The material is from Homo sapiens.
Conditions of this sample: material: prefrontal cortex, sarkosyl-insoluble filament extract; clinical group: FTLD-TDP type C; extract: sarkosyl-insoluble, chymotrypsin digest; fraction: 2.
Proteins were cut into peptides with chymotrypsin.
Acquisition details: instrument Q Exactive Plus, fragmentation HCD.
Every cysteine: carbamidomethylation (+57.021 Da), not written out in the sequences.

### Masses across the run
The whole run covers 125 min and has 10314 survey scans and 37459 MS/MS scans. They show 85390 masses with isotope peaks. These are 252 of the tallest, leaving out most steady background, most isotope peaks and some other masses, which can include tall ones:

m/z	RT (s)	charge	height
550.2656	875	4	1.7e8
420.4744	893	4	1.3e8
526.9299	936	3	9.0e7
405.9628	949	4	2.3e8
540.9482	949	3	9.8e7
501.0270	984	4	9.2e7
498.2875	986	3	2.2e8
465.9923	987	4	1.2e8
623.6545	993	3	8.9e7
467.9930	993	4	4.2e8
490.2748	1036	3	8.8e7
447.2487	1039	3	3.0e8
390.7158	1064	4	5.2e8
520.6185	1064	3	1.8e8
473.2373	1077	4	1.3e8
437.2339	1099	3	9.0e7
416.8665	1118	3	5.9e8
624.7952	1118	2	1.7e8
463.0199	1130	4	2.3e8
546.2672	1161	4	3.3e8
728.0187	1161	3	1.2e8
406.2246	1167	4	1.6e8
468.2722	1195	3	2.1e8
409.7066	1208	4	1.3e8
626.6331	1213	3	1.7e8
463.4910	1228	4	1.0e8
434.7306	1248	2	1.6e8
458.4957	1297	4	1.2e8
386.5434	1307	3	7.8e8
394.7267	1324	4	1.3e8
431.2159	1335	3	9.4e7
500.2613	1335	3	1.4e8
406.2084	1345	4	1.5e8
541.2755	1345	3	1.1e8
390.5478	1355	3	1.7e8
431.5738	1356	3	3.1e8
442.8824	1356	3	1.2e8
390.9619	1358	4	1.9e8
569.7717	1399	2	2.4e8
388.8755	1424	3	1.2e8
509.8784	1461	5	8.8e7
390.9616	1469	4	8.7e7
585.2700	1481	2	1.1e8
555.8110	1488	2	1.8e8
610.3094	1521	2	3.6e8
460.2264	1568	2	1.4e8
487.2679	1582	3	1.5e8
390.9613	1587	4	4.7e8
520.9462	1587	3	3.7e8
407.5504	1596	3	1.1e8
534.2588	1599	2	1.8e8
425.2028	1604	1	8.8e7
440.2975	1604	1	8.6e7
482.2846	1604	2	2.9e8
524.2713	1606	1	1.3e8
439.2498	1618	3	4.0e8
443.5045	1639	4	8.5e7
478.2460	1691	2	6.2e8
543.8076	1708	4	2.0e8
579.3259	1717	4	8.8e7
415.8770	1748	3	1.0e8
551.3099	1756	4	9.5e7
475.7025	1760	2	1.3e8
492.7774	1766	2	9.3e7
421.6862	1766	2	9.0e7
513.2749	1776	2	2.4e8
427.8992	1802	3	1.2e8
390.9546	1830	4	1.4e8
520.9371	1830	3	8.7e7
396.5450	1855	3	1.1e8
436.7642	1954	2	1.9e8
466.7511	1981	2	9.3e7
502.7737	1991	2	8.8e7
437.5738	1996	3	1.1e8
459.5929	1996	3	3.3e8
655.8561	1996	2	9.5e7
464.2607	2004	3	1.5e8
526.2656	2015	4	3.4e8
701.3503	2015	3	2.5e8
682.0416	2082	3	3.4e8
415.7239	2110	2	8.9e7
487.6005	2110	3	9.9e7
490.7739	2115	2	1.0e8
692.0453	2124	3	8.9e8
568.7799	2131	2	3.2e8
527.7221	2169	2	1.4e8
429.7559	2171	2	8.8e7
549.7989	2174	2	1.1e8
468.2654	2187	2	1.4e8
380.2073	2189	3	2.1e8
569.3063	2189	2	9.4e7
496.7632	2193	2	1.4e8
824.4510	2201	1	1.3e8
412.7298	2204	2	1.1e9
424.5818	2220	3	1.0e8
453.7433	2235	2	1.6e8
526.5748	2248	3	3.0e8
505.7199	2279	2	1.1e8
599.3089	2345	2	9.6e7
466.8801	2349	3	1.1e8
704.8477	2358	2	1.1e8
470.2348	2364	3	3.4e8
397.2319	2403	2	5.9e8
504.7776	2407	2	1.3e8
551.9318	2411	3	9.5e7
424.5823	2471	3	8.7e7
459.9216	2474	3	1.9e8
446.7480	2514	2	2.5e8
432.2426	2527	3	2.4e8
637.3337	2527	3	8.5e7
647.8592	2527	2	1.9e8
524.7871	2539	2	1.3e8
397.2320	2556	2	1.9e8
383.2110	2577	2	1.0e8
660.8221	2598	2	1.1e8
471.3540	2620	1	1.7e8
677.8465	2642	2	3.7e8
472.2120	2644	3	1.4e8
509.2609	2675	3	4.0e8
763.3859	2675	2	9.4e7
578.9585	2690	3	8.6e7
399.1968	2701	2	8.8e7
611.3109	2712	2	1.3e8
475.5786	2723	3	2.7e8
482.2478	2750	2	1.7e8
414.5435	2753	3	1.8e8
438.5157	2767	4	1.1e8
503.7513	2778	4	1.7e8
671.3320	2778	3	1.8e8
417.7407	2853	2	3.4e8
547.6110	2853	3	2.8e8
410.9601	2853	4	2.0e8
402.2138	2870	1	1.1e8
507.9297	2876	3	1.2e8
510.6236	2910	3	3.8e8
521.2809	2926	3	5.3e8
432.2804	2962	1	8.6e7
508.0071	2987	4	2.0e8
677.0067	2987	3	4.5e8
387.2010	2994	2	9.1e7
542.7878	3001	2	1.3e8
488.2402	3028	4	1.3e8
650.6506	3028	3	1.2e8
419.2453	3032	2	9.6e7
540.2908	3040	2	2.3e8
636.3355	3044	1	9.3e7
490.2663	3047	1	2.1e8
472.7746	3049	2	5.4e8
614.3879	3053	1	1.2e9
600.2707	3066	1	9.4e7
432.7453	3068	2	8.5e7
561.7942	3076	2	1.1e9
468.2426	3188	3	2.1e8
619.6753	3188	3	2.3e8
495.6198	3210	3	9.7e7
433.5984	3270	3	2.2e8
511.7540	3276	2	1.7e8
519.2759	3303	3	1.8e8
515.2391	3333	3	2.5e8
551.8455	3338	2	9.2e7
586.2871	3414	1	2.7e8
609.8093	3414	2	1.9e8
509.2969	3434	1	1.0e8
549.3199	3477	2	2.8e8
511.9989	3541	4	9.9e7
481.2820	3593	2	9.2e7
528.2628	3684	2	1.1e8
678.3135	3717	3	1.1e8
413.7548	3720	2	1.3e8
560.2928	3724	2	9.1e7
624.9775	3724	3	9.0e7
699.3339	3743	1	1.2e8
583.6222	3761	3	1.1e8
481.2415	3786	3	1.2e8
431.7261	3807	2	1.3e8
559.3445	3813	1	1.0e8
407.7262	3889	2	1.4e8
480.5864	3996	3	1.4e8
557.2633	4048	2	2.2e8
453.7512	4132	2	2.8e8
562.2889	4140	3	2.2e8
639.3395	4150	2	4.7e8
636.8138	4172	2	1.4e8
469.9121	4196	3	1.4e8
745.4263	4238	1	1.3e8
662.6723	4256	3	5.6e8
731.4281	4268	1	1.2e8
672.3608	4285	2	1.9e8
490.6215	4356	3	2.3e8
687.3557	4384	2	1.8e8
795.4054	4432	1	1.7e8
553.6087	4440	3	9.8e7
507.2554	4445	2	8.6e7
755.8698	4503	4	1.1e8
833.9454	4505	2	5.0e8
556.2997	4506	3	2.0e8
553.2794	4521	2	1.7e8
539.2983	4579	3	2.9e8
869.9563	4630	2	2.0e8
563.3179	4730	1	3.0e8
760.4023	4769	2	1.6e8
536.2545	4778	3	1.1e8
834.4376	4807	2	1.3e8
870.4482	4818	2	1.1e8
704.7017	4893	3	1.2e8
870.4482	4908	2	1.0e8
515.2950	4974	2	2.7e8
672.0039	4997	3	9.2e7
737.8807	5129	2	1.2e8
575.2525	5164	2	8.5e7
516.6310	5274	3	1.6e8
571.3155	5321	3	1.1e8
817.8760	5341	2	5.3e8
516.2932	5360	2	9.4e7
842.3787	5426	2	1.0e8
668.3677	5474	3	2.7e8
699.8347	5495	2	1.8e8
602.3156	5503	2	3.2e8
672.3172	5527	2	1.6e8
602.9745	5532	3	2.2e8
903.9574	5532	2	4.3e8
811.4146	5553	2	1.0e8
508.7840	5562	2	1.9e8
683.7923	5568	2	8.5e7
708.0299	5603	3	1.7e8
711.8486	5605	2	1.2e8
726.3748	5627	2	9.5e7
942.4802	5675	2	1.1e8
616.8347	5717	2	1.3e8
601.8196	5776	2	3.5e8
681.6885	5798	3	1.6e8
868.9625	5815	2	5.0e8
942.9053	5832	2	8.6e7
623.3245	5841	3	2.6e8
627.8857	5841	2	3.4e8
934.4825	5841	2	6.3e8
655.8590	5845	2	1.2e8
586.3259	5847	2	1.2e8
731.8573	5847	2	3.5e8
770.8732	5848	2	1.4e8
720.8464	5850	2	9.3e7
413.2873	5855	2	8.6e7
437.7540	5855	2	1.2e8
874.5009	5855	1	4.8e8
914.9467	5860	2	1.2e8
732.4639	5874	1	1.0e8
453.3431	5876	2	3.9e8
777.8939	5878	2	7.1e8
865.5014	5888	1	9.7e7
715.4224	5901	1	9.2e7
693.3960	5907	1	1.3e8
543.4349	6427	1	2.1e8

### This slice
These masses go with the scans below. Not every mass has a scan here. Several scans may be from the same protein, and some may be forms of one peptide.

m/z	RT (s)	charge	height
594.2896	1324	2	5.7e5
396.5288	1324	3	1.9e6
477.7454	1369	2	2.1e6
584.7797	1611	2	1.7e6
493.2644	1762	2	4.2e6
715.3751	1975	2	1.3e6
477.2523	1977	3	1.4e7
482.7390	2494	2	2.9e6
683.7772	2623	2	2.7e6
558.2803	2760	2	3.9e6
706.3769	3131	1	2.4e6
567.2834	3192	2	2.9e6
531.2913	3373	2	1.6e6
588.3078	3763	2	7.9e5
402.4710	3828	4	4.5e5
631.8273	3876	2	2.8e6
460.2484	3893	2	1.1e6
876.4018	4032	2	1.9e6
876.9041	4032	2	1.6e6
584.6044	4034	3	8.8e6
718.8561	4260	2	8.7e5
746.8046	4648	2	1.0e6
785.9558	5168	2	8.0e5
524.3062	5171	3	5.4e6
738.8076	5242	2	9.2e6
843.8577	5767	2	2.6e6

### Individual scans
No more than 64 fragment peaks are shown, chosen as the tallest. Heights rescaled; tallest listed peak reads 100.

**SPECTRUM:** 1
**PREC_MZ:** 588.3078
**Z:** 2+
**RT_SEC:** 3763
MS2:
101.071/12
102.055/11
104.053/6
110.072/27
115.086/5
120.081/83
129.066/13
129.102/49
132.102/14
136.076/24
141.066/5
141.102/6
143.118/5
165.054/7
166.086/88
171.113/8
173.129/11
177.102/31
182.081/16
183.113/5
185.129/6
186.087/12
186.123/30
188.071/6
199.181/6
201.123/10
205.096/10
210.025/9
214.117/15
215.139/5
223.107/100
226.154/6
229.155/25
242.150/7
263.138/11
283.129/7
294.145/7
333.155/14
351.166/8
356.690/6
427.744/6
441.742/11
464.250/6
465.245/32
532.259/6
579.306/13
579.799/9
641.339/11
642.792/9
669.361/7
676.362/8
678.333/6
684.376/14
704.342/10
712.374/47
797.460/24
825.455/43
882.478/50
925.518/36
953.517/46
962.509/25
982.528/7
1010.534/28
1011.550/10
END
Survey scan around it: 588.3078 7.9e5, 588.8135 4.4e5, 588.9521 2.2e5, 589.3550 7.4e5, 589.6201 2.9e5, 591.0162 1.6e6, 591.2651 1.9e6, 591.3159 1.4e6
Top candidate: NVAREAALGAGF, probability 0.90
Protein: Trifunctional enzyme subunit beta, mitochondrial (HADHB, P55084)
Peaks accounted for: internal GA-CO = 101.071, imm E = 102.055, imm F = 120.081, internal GA = 129.066, internal VA-CO = 143.118, y1 = 166.086, internal VA = 171.113, internal AL = 185.129, internal GAG = 186.087, a2 = 186.123, y2-H2O = 205.096, b2 = 214.117, y2 = 223.107, internal ALG = 242.150, y3 = 294.145, y4-H2O = 333.155, y4 = 351.166, b7^2+ = 356.690, b9^2+ = 441.742, y5 = 464.250, precursor-H2O^2+ = 579.306, precursor-NH3^2+ = 579.799, b6 = 641.339, a7 = 684.376, b7 = 712.374, a8 = 797.460, b8 = 825.455, b9 = 882.478, a10 = 925.518, b10 = 953.517, y10 = 962.509, b11 = 1010.534

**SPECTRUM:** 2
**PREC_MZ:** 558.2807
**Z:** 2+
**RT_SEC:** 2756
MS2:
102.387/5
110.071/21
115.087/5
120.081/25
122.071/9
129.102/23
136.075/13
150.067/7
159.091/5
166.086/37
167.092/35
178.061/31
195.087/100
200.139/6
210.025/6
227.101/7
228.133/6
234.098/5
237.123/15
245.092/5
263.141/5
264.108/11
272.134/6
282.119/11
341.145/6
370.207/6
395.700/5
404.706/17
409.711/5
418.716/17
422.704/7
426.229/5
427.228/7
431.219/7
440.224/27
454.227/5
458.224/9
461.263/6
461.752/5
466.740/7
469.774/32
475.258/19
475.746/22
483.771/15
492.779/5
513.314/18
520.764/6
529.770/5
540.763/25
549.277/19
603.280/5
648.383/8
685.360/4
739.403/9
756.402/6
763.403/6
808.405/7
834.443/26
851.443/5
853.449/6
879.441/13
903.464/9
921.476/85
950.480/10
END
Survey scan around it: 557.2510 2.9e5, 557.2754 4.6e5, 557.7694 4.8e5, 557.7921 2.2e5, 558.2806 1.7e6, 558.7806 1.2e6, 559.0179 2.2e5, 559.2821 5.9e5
Top candidate: GHSADRLAAAF, probability 0.99
Protein: Trifunctional enzyme subunit beta, mitochondrial (HADHB, P55084)
Peaks accounted for: imm H = 110.071, imm F = 120.081, y1 = 166.086, a2 = 167.092, b2 = 195.087, y2 = 237.123, b3-H2O = 264.108, internal DR = 272.134, b3 = 282.119, b8-H2O^2+ = 395.700, b8^2+ = 404.706, b9-H2O^2+ = 431.219, b9^2+ = 440.224, b10-H2O^2+ = 466.740, b10^2+ = 475.746, y10-H2O^2+ = 520.764, y10^2+ = 529.770, precursor-H2O^2+ = 549.277, y6 = 648.383, y7 = 763.403, b8 = 808.405, y8 = 834.443, a9 = 851.443, b9 = 879.441, y9-H2O = 903.464, y9 = 921.476, b10 = 950.480

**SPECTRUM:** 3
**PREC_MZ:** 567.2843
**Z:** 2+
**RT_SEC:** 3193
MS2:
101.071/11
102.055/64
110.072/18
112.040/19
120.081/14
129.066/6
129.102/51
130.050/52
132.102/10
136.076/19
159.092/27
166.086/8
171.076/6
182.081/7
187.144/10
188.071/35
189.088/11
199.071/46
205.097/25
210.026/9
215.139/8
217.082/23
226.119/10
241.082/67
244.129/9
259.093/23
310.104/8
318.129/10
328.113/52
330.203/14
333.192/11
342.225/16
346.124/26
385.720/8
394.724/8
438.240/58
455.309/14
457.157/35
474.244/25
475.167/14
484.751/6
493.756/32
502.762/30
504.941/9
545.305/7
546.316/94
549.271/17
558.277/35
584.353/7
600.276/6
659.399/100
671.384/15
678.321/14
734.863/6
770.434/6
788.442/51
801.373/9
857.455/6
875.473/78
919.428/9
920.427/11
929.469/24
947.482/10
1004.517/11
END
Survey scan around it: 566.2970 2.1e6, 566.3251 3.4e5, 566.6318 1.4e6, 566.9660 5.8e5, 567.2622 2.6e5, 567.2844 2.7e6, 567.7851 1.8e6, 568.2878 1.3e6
Top candidate: (+42.01)-SESELGRKW, probability 0.99
Protein: MICOS complex subunit MIC10 (MICOS10, Q5TGZ0)
Peaks accounted for: a1 = 102.055, b1 = 130.050, imm W = 159.092, internal ES-CO = 189.088, internal ES-H2O = 199.071, y1 = 205.097, internal ES = 217.082, b2-H2O = 241.082, b2 = 259.093, a3 = 318.129, b3-H2O = 328.113, y5^2+ = 330.203, y2 = 333.192, internal GRK = 342.225, b3 = 346.124, y6-H2O^2+ = 385.720, y6^2+ = 394.724, y7^2+ = 438.240, internal LGRK = 455.309, b4-H2O = 457.157, b4 = 475.167, y8-H2O^2+ = 493.756, y8^2+ = 502.762, y4 = 546.316, precursor-H2O^2+ = 558.277, y5 = 659.399, y6-H2O = 770.434, y6 = 788.442, b7 = 801.373, y7 = 875.473, b8 = 929.469, y8 = 1004.517

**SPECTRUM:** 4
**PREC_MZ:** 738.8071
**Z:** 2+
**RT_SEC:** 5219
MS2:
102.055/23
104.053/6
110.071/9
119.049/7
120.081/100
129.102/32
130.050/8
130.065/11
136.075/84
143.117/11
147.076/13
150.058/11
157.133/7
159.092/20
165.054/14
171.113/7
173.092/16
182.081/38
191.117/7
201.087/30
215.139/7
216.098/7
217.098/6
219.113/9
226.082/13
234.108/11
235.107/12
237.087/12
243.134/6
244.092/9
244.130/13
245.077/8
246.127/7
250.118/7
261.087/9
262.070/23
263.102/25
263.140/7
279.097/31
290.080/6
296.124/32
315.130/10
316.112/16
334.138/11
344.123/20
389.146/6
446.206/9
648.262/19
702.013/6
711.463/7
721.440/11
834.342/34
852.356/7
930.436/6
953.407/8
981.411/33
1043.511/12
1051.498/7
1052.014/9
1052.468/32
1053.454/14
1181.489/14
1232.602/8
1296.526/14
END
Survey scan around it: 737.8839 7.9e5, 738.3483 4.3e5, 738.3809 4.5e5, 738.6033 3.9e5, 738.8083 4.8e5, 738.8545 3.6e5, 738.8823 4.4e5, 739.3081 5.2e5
Top candidate: KAMDSDWFAENY, probability 0.99
Protein: Trifunctional enzyme subunit beta, mitochondrial (HADHB, P55084)
Peaks accounted for: imm E = 102.055, imm M = 104.053, imm F = 120.081, imm Y = 136.075, imm W = 159.092, internal AE-CO = 173.092, y1 = 182.081, internal FA-CO = 191.117, internal AE = 201.087, internal EN-CO = 216.098, internal FA = 219.113, internal EN-H2O = 226.082, internal EN = 244.092, y2-NH3 = 279.097, y2 = 296.124, internal AEN = 315.130, internal SDW = 389.146, b4 = 446.206, b6 = 648.262, b7 = 834.342, b8 = 981.411, b10 = 1181.489

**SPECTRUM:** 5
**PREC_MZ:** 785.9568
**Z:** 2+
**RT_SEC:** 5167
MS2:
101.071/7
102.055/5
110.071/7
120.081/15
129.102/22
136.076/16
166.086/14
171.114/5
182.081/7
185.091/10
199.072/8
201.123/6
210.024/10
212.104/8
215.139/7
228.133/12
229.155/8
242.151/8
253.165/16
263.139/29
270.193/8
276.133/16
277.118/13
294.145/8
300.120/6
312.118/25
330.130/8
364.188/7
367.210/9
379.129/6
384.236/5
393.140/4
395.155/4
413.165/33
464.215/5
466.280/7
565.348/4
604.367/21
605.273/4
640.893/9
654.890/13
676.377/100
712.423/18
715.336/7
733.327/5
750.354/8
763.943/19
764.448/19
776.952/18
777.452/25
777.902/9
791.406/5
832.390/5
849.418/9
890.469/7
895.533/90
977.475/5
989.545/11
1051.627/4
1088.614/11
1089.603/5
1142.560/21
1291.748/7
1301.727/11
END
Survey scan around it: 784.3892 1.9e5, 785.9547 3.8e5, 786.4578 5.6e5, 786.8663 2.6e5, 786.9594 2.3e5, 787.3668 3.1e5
Top candidate: IRNVVVVDGVRTPF, probability 0.99
Protein: Trifunctional enzyme subunit beta, mitochondrial (HADHB, P55084)
Peaks accounted for: imm F = 120.081, y1 = 166.086, b2-NH3 = 253.165, y2 = 263.139, b2 = 270.193, y3 = 364.188, b3-NH3 = 367.210, b3 = 384.236, b4-NH3 = 466.280, b5-NH3 = 565.348, b11^2+ = 604.367, b12^2+ = 654.890, y6 = 676.377, precursor-H2O^2+ = 776.952, precursor-NH3^2+ = 777.452, y7 = 791.406, y8 = 890.469, b8 = 895.533, y9 = 989.545, b10 = 1051.627, y10 = 1088.614, b12-NH3 = 1291.748, y12 = 1301.727

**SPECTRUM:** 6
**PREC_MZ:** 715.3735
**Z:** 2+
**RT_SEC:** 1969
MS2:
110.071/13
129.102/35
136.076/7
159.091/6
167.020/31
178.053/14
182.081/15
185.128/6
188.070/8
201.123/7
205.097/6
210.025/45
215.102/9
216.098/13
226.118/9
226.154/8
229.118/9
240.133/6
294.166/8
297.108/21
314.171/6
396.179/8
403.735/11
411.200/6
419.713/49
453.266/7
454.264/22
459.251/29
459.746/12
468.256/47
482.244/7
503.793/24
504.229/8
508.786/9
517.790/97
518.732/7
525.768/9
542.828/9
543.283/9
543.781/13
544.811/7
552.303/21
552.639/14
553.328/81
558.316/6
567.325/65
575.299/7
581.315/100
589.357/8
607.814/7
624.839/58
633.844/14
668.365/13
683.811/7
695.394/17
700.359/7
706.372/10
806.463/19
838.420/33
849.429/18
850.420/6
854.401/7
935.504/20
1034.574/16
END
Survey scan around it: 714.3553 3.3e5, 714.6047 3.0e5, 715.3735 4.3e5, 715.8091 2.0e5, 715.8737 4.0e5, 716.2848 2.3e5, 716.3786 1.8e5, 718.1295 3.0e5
Top candidate: HRTSVPKEVVDY, probability 0.99
Protein: Trifunctional enzyme subunit beta, mitochondrial (HADHB, P55084)
Peaks accounted for: imm H = 110.071, imm Y = 136.076, y1 = 182.081, internal EV-CO = 201.123, internal VD = 215.102, internal PK = 226.154, internal EV = 229.118, b2 = 294.166, y2 = 297.108, internal VVD = 314.171, y3 = 396.179, b7^2+ = 403.735, internal VPKE = 454.264, b8-H2O^2+ = 459.251, b8-NH3^2+ = 459.746, b8^2+ = 468.256, b4 = 482.244, b9-H2O^2+ = 508.786, b9^2+ = 517.790, b10-H2O^2+ = 558.316, b10^2+ = 567.325, b5 = 581.315, b11^2+ = 624.839, internal PKEVVD = 668.365, precursor-H2O^2+ = 706.372, b7 = 806.463, y7 = 849.429, b8 = 935.504, b9 = 1034.574

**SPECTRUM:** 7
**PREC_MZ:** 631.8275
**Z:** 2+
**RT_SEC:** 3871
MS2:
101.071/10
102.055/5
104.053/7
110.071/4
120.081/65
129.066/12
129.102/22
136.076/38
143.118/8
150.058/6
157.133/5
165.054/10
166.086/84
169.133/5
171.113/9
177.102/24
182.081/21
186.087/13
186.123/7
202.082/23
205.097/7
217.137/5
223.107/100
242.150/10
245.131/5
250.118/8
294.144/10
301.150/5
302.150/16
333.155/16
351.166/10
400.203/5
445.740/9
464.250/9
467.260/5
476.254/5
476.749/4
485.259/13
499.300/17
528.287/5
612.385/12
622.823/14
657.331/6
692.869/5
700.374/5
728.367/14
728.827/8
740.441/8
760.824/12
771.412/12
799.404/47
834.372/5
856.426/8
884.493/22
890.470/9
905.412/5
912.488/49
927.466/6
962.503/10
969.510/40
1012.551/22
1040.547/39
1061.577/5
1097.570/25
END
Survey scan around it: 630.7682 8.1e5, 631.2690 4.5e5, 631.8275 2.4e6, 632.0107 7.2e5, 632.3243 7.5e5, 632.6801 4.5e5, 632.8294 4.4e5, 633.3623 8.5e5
Relative to scan 1, this peptide measures about 87.04 Da heavier. Recurring here: that scan's y1, y2, y3, y4, y5 and y10. Moved by the same mass, divided by the ion's charge: scan 1's b2 to 301.150 (b3 here), b6 to 728.367 (b7 here), b7 to 799.404 (b8 here), b7^2+ to 400.203 (b8^2+ here), b8 to 912.488 (b9 here).
Top candidate: SNVAREAALGAGF, probability 0.99
Protein: Trifunctional enzyme subunit beta, mitochondrial (HADHB, P55084)
Peaks accounted for: internal GA-CO = 101.071, imm E = 102.055, imm F = 120.081, internal GA = 129.066, internal VA-CO = 143.118, y1 = 166.086, internal VA = 171.113, internal GAG = 186.087, b2 = 202.082, y2-H2O = 205.097, y2 = 223.107, internal ALG = 242.150, y3 = 294.144, b3 = 301.150, y4-H2O = 333.155, y4 = 351.166, b8^2+ = 400.203, y5 = 464.250, b10-H2O^2+ = 476.254, b10-NH3^2+ = 476.749, b10^2+ = 485.259, b5 = 528.287, precursor-H2O^2+ = 622.823, b6 = 657.331, a7 = 700.374, b7 = 728.367, a8 = 771.412, b8 = 799.404, a9 = 884.493, b9 = 912.488, y10 = 962.503, b10 = 969.510, a11 = 1012.551, b11 = 1040.547, y11 = 1061.577, b12 = 1097.570

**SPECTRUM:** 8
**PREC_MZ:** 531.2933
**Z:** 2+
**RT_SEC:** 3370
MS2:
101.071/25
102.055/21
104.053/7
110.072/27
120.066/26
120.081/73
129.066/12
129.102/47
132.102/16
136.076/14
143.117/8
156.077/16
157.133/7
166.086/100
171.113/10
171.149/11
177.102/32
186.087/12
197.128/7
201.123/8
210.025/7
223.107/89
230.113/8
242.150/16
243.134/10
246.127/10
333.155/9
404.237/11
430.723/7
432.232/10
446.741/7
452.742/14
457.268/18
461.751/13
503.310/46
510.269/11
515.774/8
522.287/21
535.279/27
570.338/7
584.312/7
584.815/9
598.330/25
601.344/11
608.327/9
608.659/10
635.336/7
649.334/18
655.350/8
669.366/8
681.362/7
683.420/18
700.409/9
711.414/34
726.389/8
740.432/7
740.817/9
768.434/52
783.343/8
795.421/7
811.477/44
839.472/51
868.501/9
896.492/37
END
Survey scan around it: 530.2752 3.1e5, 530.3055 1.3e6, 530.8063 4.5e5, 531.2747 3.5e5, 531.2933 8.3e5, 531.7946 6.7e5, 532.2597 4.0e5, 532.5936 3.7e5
Against scan 1, the neutral mass is about 114.03 Da lighter. Shared peaks include that scan's y1 and y2. Shifted by that mass: that scan's b7 to 598.330 (b6 here), b8 to 711.414 (b7 here), b9 to 768.434 (b8 here), b10 to 839.472 (b9 here), b11 to 896.492 (b10 here).
Top candidate: VAREAALGAGF, probability 0.90
Protein: Trifunctional enzyme subunit beta, mitochondrial (HADHB, P55084)
Peaks accounted for: internal GA-CO = 101.071, imm E = 102.055, imm F = 120.081, internal GA = 129.066, a2 = 143.117, y1 = 166.086, b2 = 171.113, internal GAG = 186.087, y2 = 223.107, internal ALG = 242.150, y4-H2O = 333.155, b5-NH3 = 510.269, precursor-H2O^2+ = 522.287, a6 = 570.338, b6 = 598.330, a7 = 683.420, b7 = 711.414, b8 = 768.434, a9 = 811.477, b9 = 839.472, a10 = 868.501, b10 = 896.492

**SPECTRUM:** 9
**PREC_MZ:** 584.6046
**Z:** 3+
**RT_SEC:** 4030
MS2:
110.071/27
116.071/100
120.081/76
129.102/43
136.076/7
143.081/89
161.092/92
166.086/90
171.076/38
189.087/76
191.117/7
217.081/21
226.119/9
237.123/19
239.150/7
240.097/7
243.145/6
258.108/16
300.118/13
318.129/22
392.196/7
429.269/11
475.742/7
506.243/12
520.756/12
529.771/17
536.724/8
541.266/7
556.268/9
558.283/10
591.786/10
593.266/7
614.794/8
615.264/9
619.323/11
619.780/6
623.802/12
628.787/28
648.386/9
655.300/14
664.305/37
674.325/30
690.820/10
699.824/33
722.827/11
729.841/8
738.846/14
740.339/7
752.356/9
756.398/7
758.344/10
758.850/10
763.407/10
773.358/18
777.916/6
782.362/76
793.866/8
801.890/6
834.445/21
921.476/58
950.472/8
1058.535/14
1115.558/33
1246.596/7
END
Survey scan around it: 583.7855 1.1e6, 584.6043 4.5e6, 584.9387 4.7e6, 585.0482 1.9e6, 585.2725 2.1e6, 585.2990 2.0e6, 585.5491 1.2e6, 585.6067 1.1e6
Against scan 2, this peptide measures about 636.25 Da heavier. The peaks in common include that scan's y1, y2, y6, y7, y8, y9 and y10^2+. Shifted by that mass, divided by the ion's charge: that scan's b8^2+ to 722.827 (b14^2+ here), b9^2+ to 758.344 (b15^2+ here), b10^2+ to 793.866 (b16^2+ here).
Top candidate: STSETMGHSADRLAAAF, probability 0.99
Protein: Trifunctional enzyme subunit beta, mitochondrial (HADHB, P55084)
Peaks accounted for: imm H = 110.071, imm F = 120.081, internal AA = 143.081, a2 = 161.092, y1 = 166.086, b2-H2O = 171.076, b2 = 189.087, internal SE = 217.081, y2 = 237.123, b3-H2O = 258.108, internal TSE-H2O = 300.118, internal TSE = 318.129, y10^2+ = 529.771, y11^2+ = 558.283, y12-H2O^2+ = 614.794, y12^2+ = 623.802, y6 = 648.386, y13^2+ = 674.325, b14^2+ = 722.827, y14-H2O^2+ = 729.841, y14^2+ = 738.846, b15^2+ = 758.344, b15^2+ 13C = 758.850, y7 = 763.407, y15-H2O^2+ = 773.358, y15^2+ = 782.362, b16^2+ = 793.866, y8 = 834.445, y9 = 921.476, y10 = 1058.535, y11 = 1115.558, y12 = 1246.596

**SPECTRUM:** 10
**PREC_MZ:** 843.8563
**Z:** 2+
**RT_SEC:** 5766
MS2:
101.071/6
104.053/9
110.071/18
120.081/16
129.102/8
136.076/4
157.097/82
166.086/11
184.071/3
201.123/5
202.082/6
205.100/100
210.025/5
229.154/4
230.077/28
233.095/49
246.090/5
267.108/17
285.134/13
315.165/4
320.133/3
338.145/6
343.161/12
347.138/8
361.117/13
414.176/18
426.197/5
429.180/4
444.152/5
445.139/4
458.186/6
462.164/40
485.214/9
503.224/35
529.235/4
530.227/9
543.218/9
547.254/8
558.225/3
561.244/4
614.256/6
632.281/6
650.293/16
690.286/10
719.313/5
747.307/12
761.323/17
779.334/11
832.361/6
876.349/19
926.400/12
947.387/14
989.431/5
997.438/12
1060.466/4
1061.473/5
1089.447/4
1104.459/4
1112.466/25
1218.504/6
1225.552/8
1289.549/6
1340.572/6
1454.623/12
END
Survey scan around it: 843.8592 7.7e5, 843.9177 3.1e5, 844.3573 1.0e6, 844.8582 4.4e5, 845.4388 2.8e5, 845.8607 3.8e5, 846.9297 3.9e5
Top candidate: TMNDIDAFEFHEAF, probability 0.99
Protein: Trifunctional enzyme subunit beta, mitochondrial (HADHB, P55084)
Peaks accounted for: imm M = 104.053, imm H = 110.071, imm F = 120.081, y1 = 166.086, internal ND-CO = 202.082, a2 = 205.100, internal ND = 230.077, b2 = 233.095, internal MN = 246.090, internal HE = 267.108, internal FH = 285.134, internal HEA-H2O = 320.133, internal HEA = 338.145, internal NDI = 343.161, b3 = 347.138, internal MND = 361.117, internal EFH = 414.176, b4-H2O = 444.152, b4-NH3 = 445.139, internal NDID = 458.186, b4 = 462.164, y4-H2O = 485.214, y4 = 503.224, internal EFHE = 543.218, b5-NH3 = 558.225, internal FEFH = 561.244, y5-H2O = 632.281, y5 = 650.293, y6 = 779.334, y7 = 926.400, y8 = 997.438, y9 = 1112.466, y10 = 1225.552, y11 = 1340.572, y12 = 1454.623

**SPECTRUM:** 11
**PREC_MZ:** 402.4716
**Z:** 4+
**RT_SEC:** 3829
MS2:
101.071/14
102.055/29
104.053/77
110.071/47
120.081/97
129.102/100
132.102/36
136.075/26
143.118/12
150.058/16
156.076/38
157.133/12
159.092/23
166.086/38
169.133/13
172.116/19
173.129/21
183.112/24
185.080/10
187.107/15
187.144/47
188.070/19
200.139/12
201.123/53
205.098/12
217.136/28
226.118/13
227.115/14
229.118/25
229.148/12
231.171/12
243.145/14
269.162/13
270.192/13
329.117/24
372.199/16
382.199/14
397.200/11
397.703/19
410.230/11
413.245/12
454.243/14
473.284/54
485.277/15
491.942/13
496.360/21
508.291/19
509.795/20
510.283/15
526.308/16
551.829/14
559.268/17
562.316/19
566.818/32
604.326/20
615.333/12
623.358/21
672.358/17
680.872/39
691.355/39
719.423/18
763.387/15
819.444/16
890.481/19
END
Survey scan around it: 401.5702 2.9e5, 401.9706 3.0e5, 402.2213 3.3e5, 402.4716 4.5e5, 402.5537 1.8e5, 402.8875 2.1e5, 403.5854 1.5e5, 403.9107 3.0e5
Top candidate: MLDLNKAKSMGQRL as its M+2 isotope, probability 0.99
Protein: Trifunctional enzyme subunit beta, mitochondrial (HADHB, P55084)
Peaks accounted for: imm Q = 101.071, imm M = 104.053, y1 = 132.102, a2 = 217.136, y2-H2O = 270.192, b11^3+ = 397.200, y7^2+ = 410.230, y12^3+ = 454.243, y4 = 473.284, y13^3+ = 491.942, y9^2+ = 509.795, y10^2+ = 566.818, y5 = 604.326, y11^2+ = 623.358, y12-NH3^2+ = 672.358, y12^2+ = 680.872, y6 = 691.355, y7 = 819.444, y8 = 890.481

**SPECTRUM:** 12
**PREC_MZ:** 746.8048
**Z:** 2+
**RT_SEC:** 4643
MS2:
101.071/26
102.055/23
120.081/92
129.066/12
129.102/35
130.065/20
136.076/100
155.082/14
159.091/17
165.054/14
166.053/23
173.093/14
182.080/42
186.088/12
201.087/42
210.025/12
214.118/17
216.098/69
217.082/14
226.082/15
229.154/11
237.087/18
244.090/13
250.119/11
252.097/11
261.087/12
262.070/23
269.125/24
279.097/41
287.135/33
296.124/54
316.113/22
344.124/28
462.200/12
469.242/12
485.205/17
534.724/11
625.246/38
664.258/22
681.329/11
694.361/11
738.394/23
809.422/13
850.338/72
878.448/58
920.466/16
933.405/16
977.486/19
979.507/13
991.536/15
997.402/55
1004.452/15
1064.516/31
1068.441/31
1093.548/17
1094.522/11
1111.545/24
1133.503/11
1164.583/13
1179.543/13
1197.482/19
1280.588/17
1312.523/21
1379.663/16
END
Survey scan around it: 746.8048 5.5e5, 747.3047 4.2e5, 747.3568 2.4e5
Compared with scan 4, the neutral mass is about 16.00 Da heavier. Shared peaks include scan 4's y1 and y2. Shifted by that mass: that scan's b4 to 462.200, b6 to 664.258, b7 to 850.338, b8 to 997.402, b10 to 1197.482.
Top candidate: KAM(+15.99)DSDWFAENY, probability 0.99
Protein: Trifunctional enzyme subunit beta, mitochondrial (HADHB, P55084)
Peaks accounted for: imm E = 102.055, imm F = 120.081, imm Y = 136.076, imm W = 159.091, y1 = 182.080, y2-NH3 = 279.097, y2 = 296.124, b4 = 462.200, b9^2+ = 534.724, b6 = 664.258, b7 = 850.338, b8-CH4SO = 933.405, b8 = 997.402, b9 = 1068.441, b10 = 1197.482
Likely also present: VNTDSGPELRCVF (2+, m/z 747.35): b2 = 214.118, y7 = 920.466, y8 = 977.486, y9 = 1064.516, y10 = 1179.543, y11 = 1280.588

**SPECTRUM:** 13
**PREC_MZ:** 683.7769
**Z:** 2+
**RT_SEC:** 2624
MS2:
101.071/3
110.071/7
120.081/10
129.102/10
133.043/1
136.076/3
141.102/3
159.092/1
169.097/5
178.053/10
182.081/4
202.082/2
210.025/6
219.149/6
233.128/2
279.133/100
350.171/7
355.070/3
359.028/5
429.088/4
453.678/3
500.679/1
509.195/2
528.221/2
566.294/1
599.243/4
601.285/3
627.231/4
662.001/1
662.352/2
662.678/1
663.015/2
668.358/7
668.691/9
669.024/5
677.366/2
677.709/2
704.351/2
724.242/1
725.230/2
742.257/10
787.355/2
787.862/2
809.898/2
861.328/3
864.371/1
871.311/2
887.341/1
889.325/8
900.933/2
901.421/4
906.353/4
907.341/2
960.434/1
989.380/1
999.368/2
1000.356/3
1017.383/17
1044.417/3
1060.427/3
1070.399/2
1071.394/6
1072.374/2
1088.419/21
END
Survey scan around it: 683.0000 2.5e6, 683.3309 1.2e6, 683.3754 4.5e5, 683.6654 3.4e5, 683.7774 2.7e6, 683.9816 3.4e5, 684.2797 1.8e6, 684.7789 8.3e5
Top candidate: SNCQHDFQAPY, probability 0.99
Protein: MICOS complex subunit MIC10 (MICOS10, Q5TGZ0)
Peaks accounted for: imm Q = 101.071, imm H = 110.071, imm F = 120.081, imm C(cam) = 133.043, imm Y = 136.076, internal AP-CO = 141.102, internal AP = 169.097, y1 = 182.081, b2 = 202.082, y2 = 279.133, y3 = 350.171, b8-NH3^2+ = 500.679, b8^2+ = 509.195, internal QHDF = 528.221, b5 = 627.231, b6-H2O = 724.242, b6-NH3 = 725.230, b6 = 742.257, a7 = 861.328, b7-H2O = 871.311, b7 = 889.325, b8-H2O = 999.368, b8-NH3 = 1000.356, b8 = 1017.383, a9 = 1060.427, b9-H2O = 1070.399, b9-NH3 = 1071.394, b9 = 1088.419

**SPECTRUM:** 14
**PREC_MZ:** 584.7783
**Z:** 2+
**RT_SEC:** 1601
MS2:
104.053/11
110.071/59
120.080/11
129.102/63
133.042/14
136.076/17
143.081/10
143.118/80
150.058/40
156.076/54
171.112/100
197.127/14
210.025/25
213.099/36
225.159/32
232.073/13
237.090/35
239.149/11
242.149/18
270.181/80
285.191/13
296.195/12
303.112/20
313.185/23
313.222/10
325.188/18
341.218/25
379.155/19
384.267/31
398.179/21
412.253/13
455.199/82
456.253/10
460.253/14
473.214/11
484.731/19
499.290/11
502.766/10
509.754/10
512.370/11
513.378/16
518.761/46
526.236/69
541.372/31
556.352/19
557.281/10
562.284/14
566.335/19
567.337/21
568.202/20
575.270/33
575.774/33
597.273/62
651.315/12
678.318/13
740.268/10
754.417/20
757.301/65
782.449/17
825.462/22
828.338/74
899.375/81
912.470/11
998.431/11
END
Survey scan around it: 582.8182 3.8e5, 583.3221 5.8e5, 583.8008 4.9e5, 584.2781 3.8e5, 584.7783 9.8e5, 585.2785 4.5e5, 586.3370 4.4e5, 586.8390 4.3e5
Top candidate: GLVAACAAGGQGH, probability 0.99
Protein: Trifunctional enzyme subunit beta, mitochondrial (HADHB, P55084)
Peaks accounted for: imm H = 110.071, imm C(cam) = 133.042, internal AA = 143.081, a2 = 143.118, y1 = 156.076, b2 = 171.112, y2 = 213.099, internal AC = 232.073, internal VAA = 242.149, b3 = 270.181, internal AAC = 303.112, a4 = 313.222, b4 = 341.218, y8^2+ = 379.155, y4 = 398.179, b5 = 412.253, y5 = 455.199, y6 = 526.236, precursor-H2O^2+ = 575.774, y7 = 597.273, y8 = 757.301, y9 = 828.338, y10 = 899.375

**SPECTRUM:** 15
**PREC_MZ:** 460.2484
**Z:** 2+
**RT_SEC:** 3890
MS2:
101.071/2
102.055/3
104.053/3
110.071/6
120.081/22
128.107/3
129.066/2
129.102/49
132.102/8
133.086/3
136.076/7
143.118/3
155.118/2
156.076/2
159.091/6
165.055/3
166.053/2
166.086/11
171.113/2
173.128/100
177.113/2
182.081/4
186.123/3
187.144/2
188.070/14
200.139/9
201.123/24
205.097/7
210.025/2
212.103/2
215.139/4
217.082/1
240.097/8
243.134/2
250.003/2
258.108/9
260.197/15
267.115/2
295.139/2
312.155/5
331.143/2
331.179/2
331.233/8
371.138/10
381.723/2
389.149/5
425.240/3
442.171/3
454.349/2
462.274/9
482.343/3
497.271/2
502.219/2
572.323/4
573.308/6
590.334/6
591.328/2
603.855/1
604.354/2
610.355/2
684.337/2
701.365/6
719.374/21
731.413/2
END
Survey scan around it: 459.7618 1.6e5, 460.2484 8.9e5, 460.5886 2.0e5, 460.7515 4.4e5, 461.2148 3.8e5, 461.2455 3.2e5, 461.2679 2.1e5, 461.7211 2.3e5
Top candidate: SLEQMAKL, probability 0.99
Protein: Trifunctional enzyme subunit beta, mitochondrial (HADHB, P55084)
Peaks accounted for: imm Q = 101.071, imm E = 102.055, imm M = 104.053, y1 = 132.102, a2 = 173.128, internal AK = 200.139, b2 = 201.123, internal LE-CO = 215.139, internal EQ-H2O = 240.097, internal LE = 243.134, internal EQ = 258.108, y2 = 260.197, b3-H2O = 312.155, internal QMA = 331.143, internal MAK = 331.179, y3 = 331.233, internal EQM-H2O = 371.138, internal EQM = 389.149, y4 = 462.274, y5-NH3 = 573.308, y5 = 590.334, y6-H2O = 701.365, y6 = 719.374

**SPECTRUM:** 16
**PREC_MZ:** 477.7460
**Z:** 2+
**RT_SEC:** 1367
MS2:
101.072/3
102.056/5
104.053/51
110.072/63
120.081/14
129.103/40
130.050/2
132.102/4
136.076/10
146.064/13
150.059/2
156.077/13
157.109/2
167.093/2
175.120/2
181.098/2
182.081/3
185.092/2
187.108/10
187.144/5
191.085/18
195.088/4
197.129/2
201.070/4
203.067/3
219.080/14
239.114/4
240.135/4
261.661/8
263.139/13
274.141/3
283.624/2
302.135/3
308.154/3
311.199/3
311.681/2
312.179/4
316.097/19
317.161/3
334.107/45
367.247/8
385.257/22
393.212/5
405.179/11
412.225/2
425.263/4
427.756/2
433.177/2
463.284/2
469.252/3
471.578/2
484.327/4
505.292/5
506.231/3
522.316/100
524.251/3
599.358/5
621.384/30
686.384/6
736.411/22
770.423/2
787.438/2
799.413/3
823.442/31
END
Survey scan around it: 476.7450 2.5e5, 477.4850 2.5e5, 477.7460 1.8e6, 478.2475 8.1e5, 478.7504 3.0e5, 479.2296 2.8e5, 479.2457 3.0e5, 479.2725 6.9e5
Top candidate: MSDVPIRH, probability 0.99
Protein: Trifunctional enzyme subunit beta, mitochondrial (HADHB, P55084)
Peaks accounted for: imm M = 104.053, imm H = 110.072, y1 = 156.077, a2 = 191.085, internal VP = 197.129, b2-H2O = 201.070, internal SD = 203.067, b2 = 219.080, y4^2+ = 261.661, internal SDV = 302.135, y5^2+ = 311.199, y2 = 312.179, b3-H2O = 316.097, b3 = 334.107, internal PIR = 367.247, a4 = 405.179, y7^2+ = 412.225, y3 = 425.263, b4 = 433.177, y4-NH3 = 505.292, y4 = 522.316, y5 = 621.384, y6 = 736.411, b7 = 799.413, y7 = 823.442

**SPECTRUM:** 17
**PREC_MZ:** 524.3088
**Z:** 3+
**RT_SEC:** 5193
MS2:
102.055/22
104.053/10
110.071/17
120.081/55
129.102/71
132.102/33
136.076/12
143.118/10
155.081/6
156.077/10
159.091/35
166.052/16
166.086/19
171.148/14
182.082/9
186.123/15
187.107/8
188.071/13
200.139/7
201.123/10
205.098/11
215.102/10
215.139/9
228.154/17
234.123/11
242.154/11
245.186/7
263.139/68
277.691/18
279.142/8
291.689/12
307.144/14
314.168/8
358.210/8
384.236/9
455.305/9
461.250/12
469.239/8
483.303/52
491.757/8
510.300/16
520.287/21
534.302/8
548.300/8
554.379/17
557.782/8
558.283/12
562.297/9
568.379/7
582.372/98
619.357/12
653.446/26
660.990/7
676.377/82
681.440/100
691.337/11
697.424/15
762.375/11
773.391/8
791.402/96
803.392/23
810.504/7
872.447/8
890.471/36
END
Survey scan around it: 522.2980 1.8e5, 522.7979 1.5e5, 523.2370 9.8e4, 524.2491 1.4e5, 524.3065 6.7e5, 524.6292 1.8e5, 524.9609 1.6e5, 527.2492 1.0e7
Same neutral mass as scan 5, at another charge and at about the same time. Recurring here: that scan's b3, y1, y2, y6, y7 and y8.
Top candidate: IRNVVVVDGVRTPF, probability 0.99
Protein: Trifunctional enzyme subunit beta, mitochondrial (HADHB, P55084)
Peaks accounted for: imm F = 120.081, y1 = 166.086, internal VD-CO = 187.107, internal VD = 215.102, b4^2+ = 242.154, y2 = 263.139, b5^2+ = 291.689, internal VVD = 314.168, b3 = 384.236, a4 = 455.305, b4 = 483.303, y4 = 520.287, a5 = 554.379, b5 = 582.372, y5 = 619.357, a6 = 653.446, y6 = 676.377, b6 = 681.440, y7-H2O = 773.391, y7 = 791.402, y8 = 890.471

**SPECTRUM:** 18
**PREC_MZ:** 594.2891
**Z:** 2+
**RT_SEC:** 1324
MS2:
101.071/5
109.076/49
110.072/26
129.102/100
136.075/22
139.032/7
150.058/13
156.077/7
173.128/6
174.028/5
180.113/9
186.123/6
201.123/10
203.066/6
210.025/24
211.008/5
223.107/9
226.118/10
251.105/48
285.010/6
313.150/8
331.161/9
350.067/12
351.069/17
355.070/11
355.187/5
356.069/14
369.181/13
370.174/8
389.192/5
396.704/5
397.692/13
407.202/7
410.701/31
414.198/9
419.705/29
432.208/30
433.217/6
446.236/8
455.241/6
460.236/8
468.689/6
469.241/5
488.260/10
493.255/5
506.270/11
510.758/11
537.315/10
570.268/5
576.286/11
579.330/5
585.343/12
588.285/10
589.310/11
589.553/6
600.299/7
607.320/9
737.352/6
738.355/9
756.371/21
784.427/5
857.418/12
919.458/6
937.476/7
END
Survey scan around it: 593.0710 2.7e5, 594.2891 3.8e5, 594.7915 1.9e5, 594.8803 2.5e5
Top candidate: SDKTPAHTVTM, probability 0.99
Protein: Trifunctional enzyme subunit beta, mitochondrial (HADHB, P55084)
Peaks accounted for: imm H = 110.072, y1 = 150.058, internal TV-CO = 173.128, internal TV = 201.123, b2 = 203.066, y2 = 251.105, b3-H2O = 313.150, b3 = 331.161, b7^2+ = 369.181, internal TPAH = 407.202, b8-H2O^2+ = 410.701, b4-H2O = 414.198, b8^2+ = 419.705, b4 = 432.208, b9-H2O^2+ = 460.236, b9^2+ = 469.241, y9^2+ = 493.255, internal PAHTV = 506.270, b10-H2O^2+ = 510.758, y5-H2O = 570.268, y5 = 588.285, b6 = 600.299, internal PAHTVT = 607.320, b7 = 737.352, y7-H2O = 738.355, y7 = 756.371, y8 = 857.418, b9-H2O = 919.458, b9 = 937.476

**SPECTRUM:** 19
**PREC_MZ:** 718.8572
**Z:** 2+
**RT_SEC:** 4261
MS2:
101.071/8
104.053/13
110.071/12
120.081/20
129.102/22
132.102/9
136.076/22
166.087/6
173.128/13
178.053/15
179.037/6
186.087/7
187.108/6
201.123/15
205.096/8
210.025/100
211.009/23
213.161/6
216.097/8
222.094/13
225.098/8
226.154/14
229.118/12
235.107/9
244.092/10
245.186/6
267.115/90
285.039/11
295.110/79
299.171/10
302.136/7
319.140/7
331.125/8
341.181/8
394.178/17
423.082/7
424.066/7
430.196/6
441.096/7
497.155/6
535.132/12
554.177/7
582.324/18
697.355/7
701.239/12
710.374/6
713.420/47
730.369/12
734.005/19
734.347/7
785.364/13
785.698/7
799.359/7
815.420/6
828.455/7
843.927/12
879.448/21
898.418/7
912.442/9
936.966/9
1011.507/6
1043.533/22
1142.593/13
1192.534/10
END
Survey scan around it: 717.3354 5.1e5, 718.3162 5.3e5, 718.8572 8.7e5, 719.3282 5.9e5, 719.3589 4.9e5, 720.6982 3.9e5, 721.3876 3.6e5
Top candidate: MYVSQDPKDQLL, probability 0.99
Protein: Trifunctional enzyme subunit beta, mitochondrial (HADHB, P55084)
Peaks accounted for: imm Q = 101.071, imm M = 104.053, y1 = 132.102, imm Y = 136.076, y2 = 245.186, a2 = 267.115, b2 = 295.110, internal SQD = 331.125, internal DPK = 341.181, b3 = 394.178, internal PKDQL = 582.324, y6 = 713.420, y7 = 828.455, y9 = 1043.533, y10 = 1142.593, b10 = 1192.534

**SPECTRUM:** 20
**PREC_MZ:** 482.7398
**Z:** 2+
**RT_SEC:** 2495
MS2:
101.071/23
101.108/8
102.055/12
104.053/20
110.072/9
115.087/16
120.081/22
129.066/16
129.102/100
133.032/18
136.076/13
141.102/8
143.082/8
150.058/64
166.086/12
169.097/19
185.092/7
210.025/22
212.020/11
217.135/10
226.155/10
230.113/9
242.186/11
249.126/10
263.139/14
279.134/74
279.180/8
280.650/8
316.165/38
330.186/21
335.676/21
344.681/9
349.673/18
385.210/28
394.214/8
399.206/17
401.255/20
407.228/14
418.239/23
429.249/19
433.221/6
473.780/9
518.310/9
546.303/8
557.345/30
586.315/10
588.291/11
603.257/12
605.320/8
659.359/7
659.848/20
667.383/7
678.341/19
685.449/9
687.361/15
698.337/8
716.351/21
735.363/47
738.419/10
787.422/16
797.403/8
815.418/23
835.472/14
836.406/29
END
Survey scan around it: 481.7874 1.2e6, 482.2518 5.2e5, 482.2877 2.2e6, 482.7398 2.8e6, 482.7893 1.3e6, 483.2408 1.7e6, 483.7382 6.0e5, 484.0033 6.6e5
Top candidate: GATGCRLVM, probability 0.99
Protein: Trifunctional enzyme subunit beta, mitochondrial (HADHB, P55084)
Peaks accounted for: a2 = 101.071, imm M = 104.053, b2 = 129.066, y1 = 150.058, b3 = 230.113, y2 = 249.126, b7-H2O^2+ = 349.673, b8-H2O^2+ = 399.206, y4 = 518.310, y5 = 678.341, b7-H2O = 698.337, b7 = 716.351, y6 = 735.363, a8 = 787.422, b8-H2O = 797.403, b8 = 815.418, y7 = 836.406

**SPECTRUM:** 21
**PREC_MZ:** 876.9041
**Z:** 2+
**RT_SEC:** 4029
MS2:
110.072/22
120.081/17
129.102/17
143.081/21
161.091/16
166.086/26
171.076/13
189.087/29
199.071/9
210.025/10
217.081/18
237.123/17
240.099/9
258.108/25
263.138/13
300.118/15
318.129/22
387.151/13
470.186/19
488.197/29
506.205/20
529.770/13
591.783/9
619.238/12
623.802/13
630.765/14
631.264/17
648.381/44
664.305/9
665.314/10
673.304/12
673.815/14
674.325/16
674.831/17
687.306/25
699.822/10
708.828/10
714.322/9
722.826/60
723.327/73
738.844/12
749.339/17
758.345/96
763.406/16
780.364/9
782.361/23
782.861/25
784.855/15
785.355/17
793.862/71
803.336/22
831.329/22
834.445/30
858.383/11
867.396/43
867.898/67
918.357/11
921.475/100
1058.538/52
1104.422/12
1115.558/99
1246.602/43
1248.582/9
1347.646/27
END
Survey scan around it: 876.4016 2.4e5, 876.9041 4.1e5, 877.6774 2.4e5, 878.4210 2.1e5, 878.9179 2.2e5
Top candidate: STSETMGHSADRLAAAF as its M+1 isotope, probability 0.99
Protein: Trifunctional enzyme subunit beta, mitochondrial (HADHB, P55084)
Peaks accounted for: imm H = 110.072, imm F = 120.081, internal AA = 143.081, a2 = 161.091, y1 = 166.086, b2-H2O = 171.076, b2 = 189.087, internal SE-H2O = 199.071, internal SE = 217.081, y2 = 237.123, b3-H2O = 258.108, internal TSE-H2O = 300.118, internal TSE = 318.129, b4-H2O = 387.151, b5-H2O = 488.197, b5 = 506.205, y10^2+ = 529.770, b6-H2O = 619.238, y12^2+ = 623.802, b12^2+ = 630.765, b12^2+ 13C = 631.264, y6 = 648.381, y13-H2O^2+ = 665.314, y13^2+ = 674.325, y13^2+ 13C = 674.831, b13^2+ = 687.306, b14^2+ = 722.826, b14^2+ 13C = 723.327, y14^2+ = 738.844, b15-H2O^2+ = 749.339, b15^2+ = 758.345, y7 = 763.406, y15^2+ = 782.361, y15^2+ 13C = 782.861, b16-H2O^2+ = 784.855, b16-NH3^2+ = 785.355, b16^2+ = 793.862, a8 = 803.336, b8 = 831.329, y8 = 834.445, precursor-H2O^2+ = 867.396, precursor-H2O^2+ 13C = 867.898, b9 = 918.357, y9 = 921.475, y10 = 1058.538, b11 = 1104.422, y11 = 1115.558, y12 = 1246.602, y13 = 1347.646

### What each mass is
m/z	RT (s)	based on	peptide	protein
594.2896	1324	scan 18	SDKTPAHTVTM	HADHB
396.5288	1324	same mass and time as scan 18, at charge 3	SDKTPAHTVTM	HADHB
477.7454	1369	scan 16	MSDVPIRH	HADHB
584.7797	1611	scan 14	GLVAACAAGGQGH	HADHB
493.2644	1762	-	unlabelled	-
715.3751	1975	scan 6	HRTSVPKEVVDY	HADHB
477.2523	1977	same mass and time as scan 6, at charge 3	HRTSVPKEVVDY	HADHB
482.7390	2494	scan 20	GATGCRLVM	HADHB
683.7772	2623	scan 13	SNCQHDFQAPY	MICOS10
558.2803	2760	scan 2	GHSADRLAAAF	HADHB
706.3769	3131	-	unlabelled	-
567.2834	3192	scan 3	(+42.01)-SESELGRKW	MICOS10
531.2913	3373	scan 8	VAREAALGAGF	HADHB
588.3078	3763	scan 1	NVAREAALGAGF	HADHB
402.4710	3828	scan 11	MLDLNKAKSMGQRL as its M+2 isotope	HADHB
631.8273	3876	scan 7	SNVAREAALGAGF	HADHB
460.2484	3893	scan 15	SLEQMAKL	HADHB
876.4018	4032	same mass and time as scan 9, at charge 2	STSETMGHSADRLAAAF	HADHB
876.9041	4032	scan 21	STSETMGHSADRLAAAF as its M+1 isotope	HADHB
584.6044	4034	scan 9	STSETMGHSADRLAAAF	HADHB
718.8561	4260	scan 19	MYVSQDPKDQLL	HADHB
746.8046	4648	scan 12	KAM(+15.99)DSDWFAENY	HADHB
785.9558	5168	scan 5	IRNVVVVDGVRTPF	HADHB
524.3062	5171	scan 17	IRNVVVVDGVRTPF	HADHB
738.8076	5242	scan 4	KAMDSDWFAENY	HADHB
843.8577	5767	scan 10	TMNDIDAFEFHEAF	HADHB

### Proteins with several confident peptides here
- Scans 1, 2, 4, 5, 6, 7, 8, 9, 10, 11, 12, 14, 15, 16, 17, 18, 19, 20 and 21: 16 peptides of Trifunctional enzyme subunit beta, mitochondrial (HADHB, P55084). These scans cover residues 51-64, 89-100, 113-136, 168-175, 183-196, 218-234, 285-292, 341-352, 369-382, 391-402, 431-439 and 453-465 of its 474 residues.
- Scans 3 and 13: 2 peptides of MICOS complex subunit MIC10 (MICOS10, Q5TGZ0). These scans cover residues 2-10 and 56-66 of its 78 residues.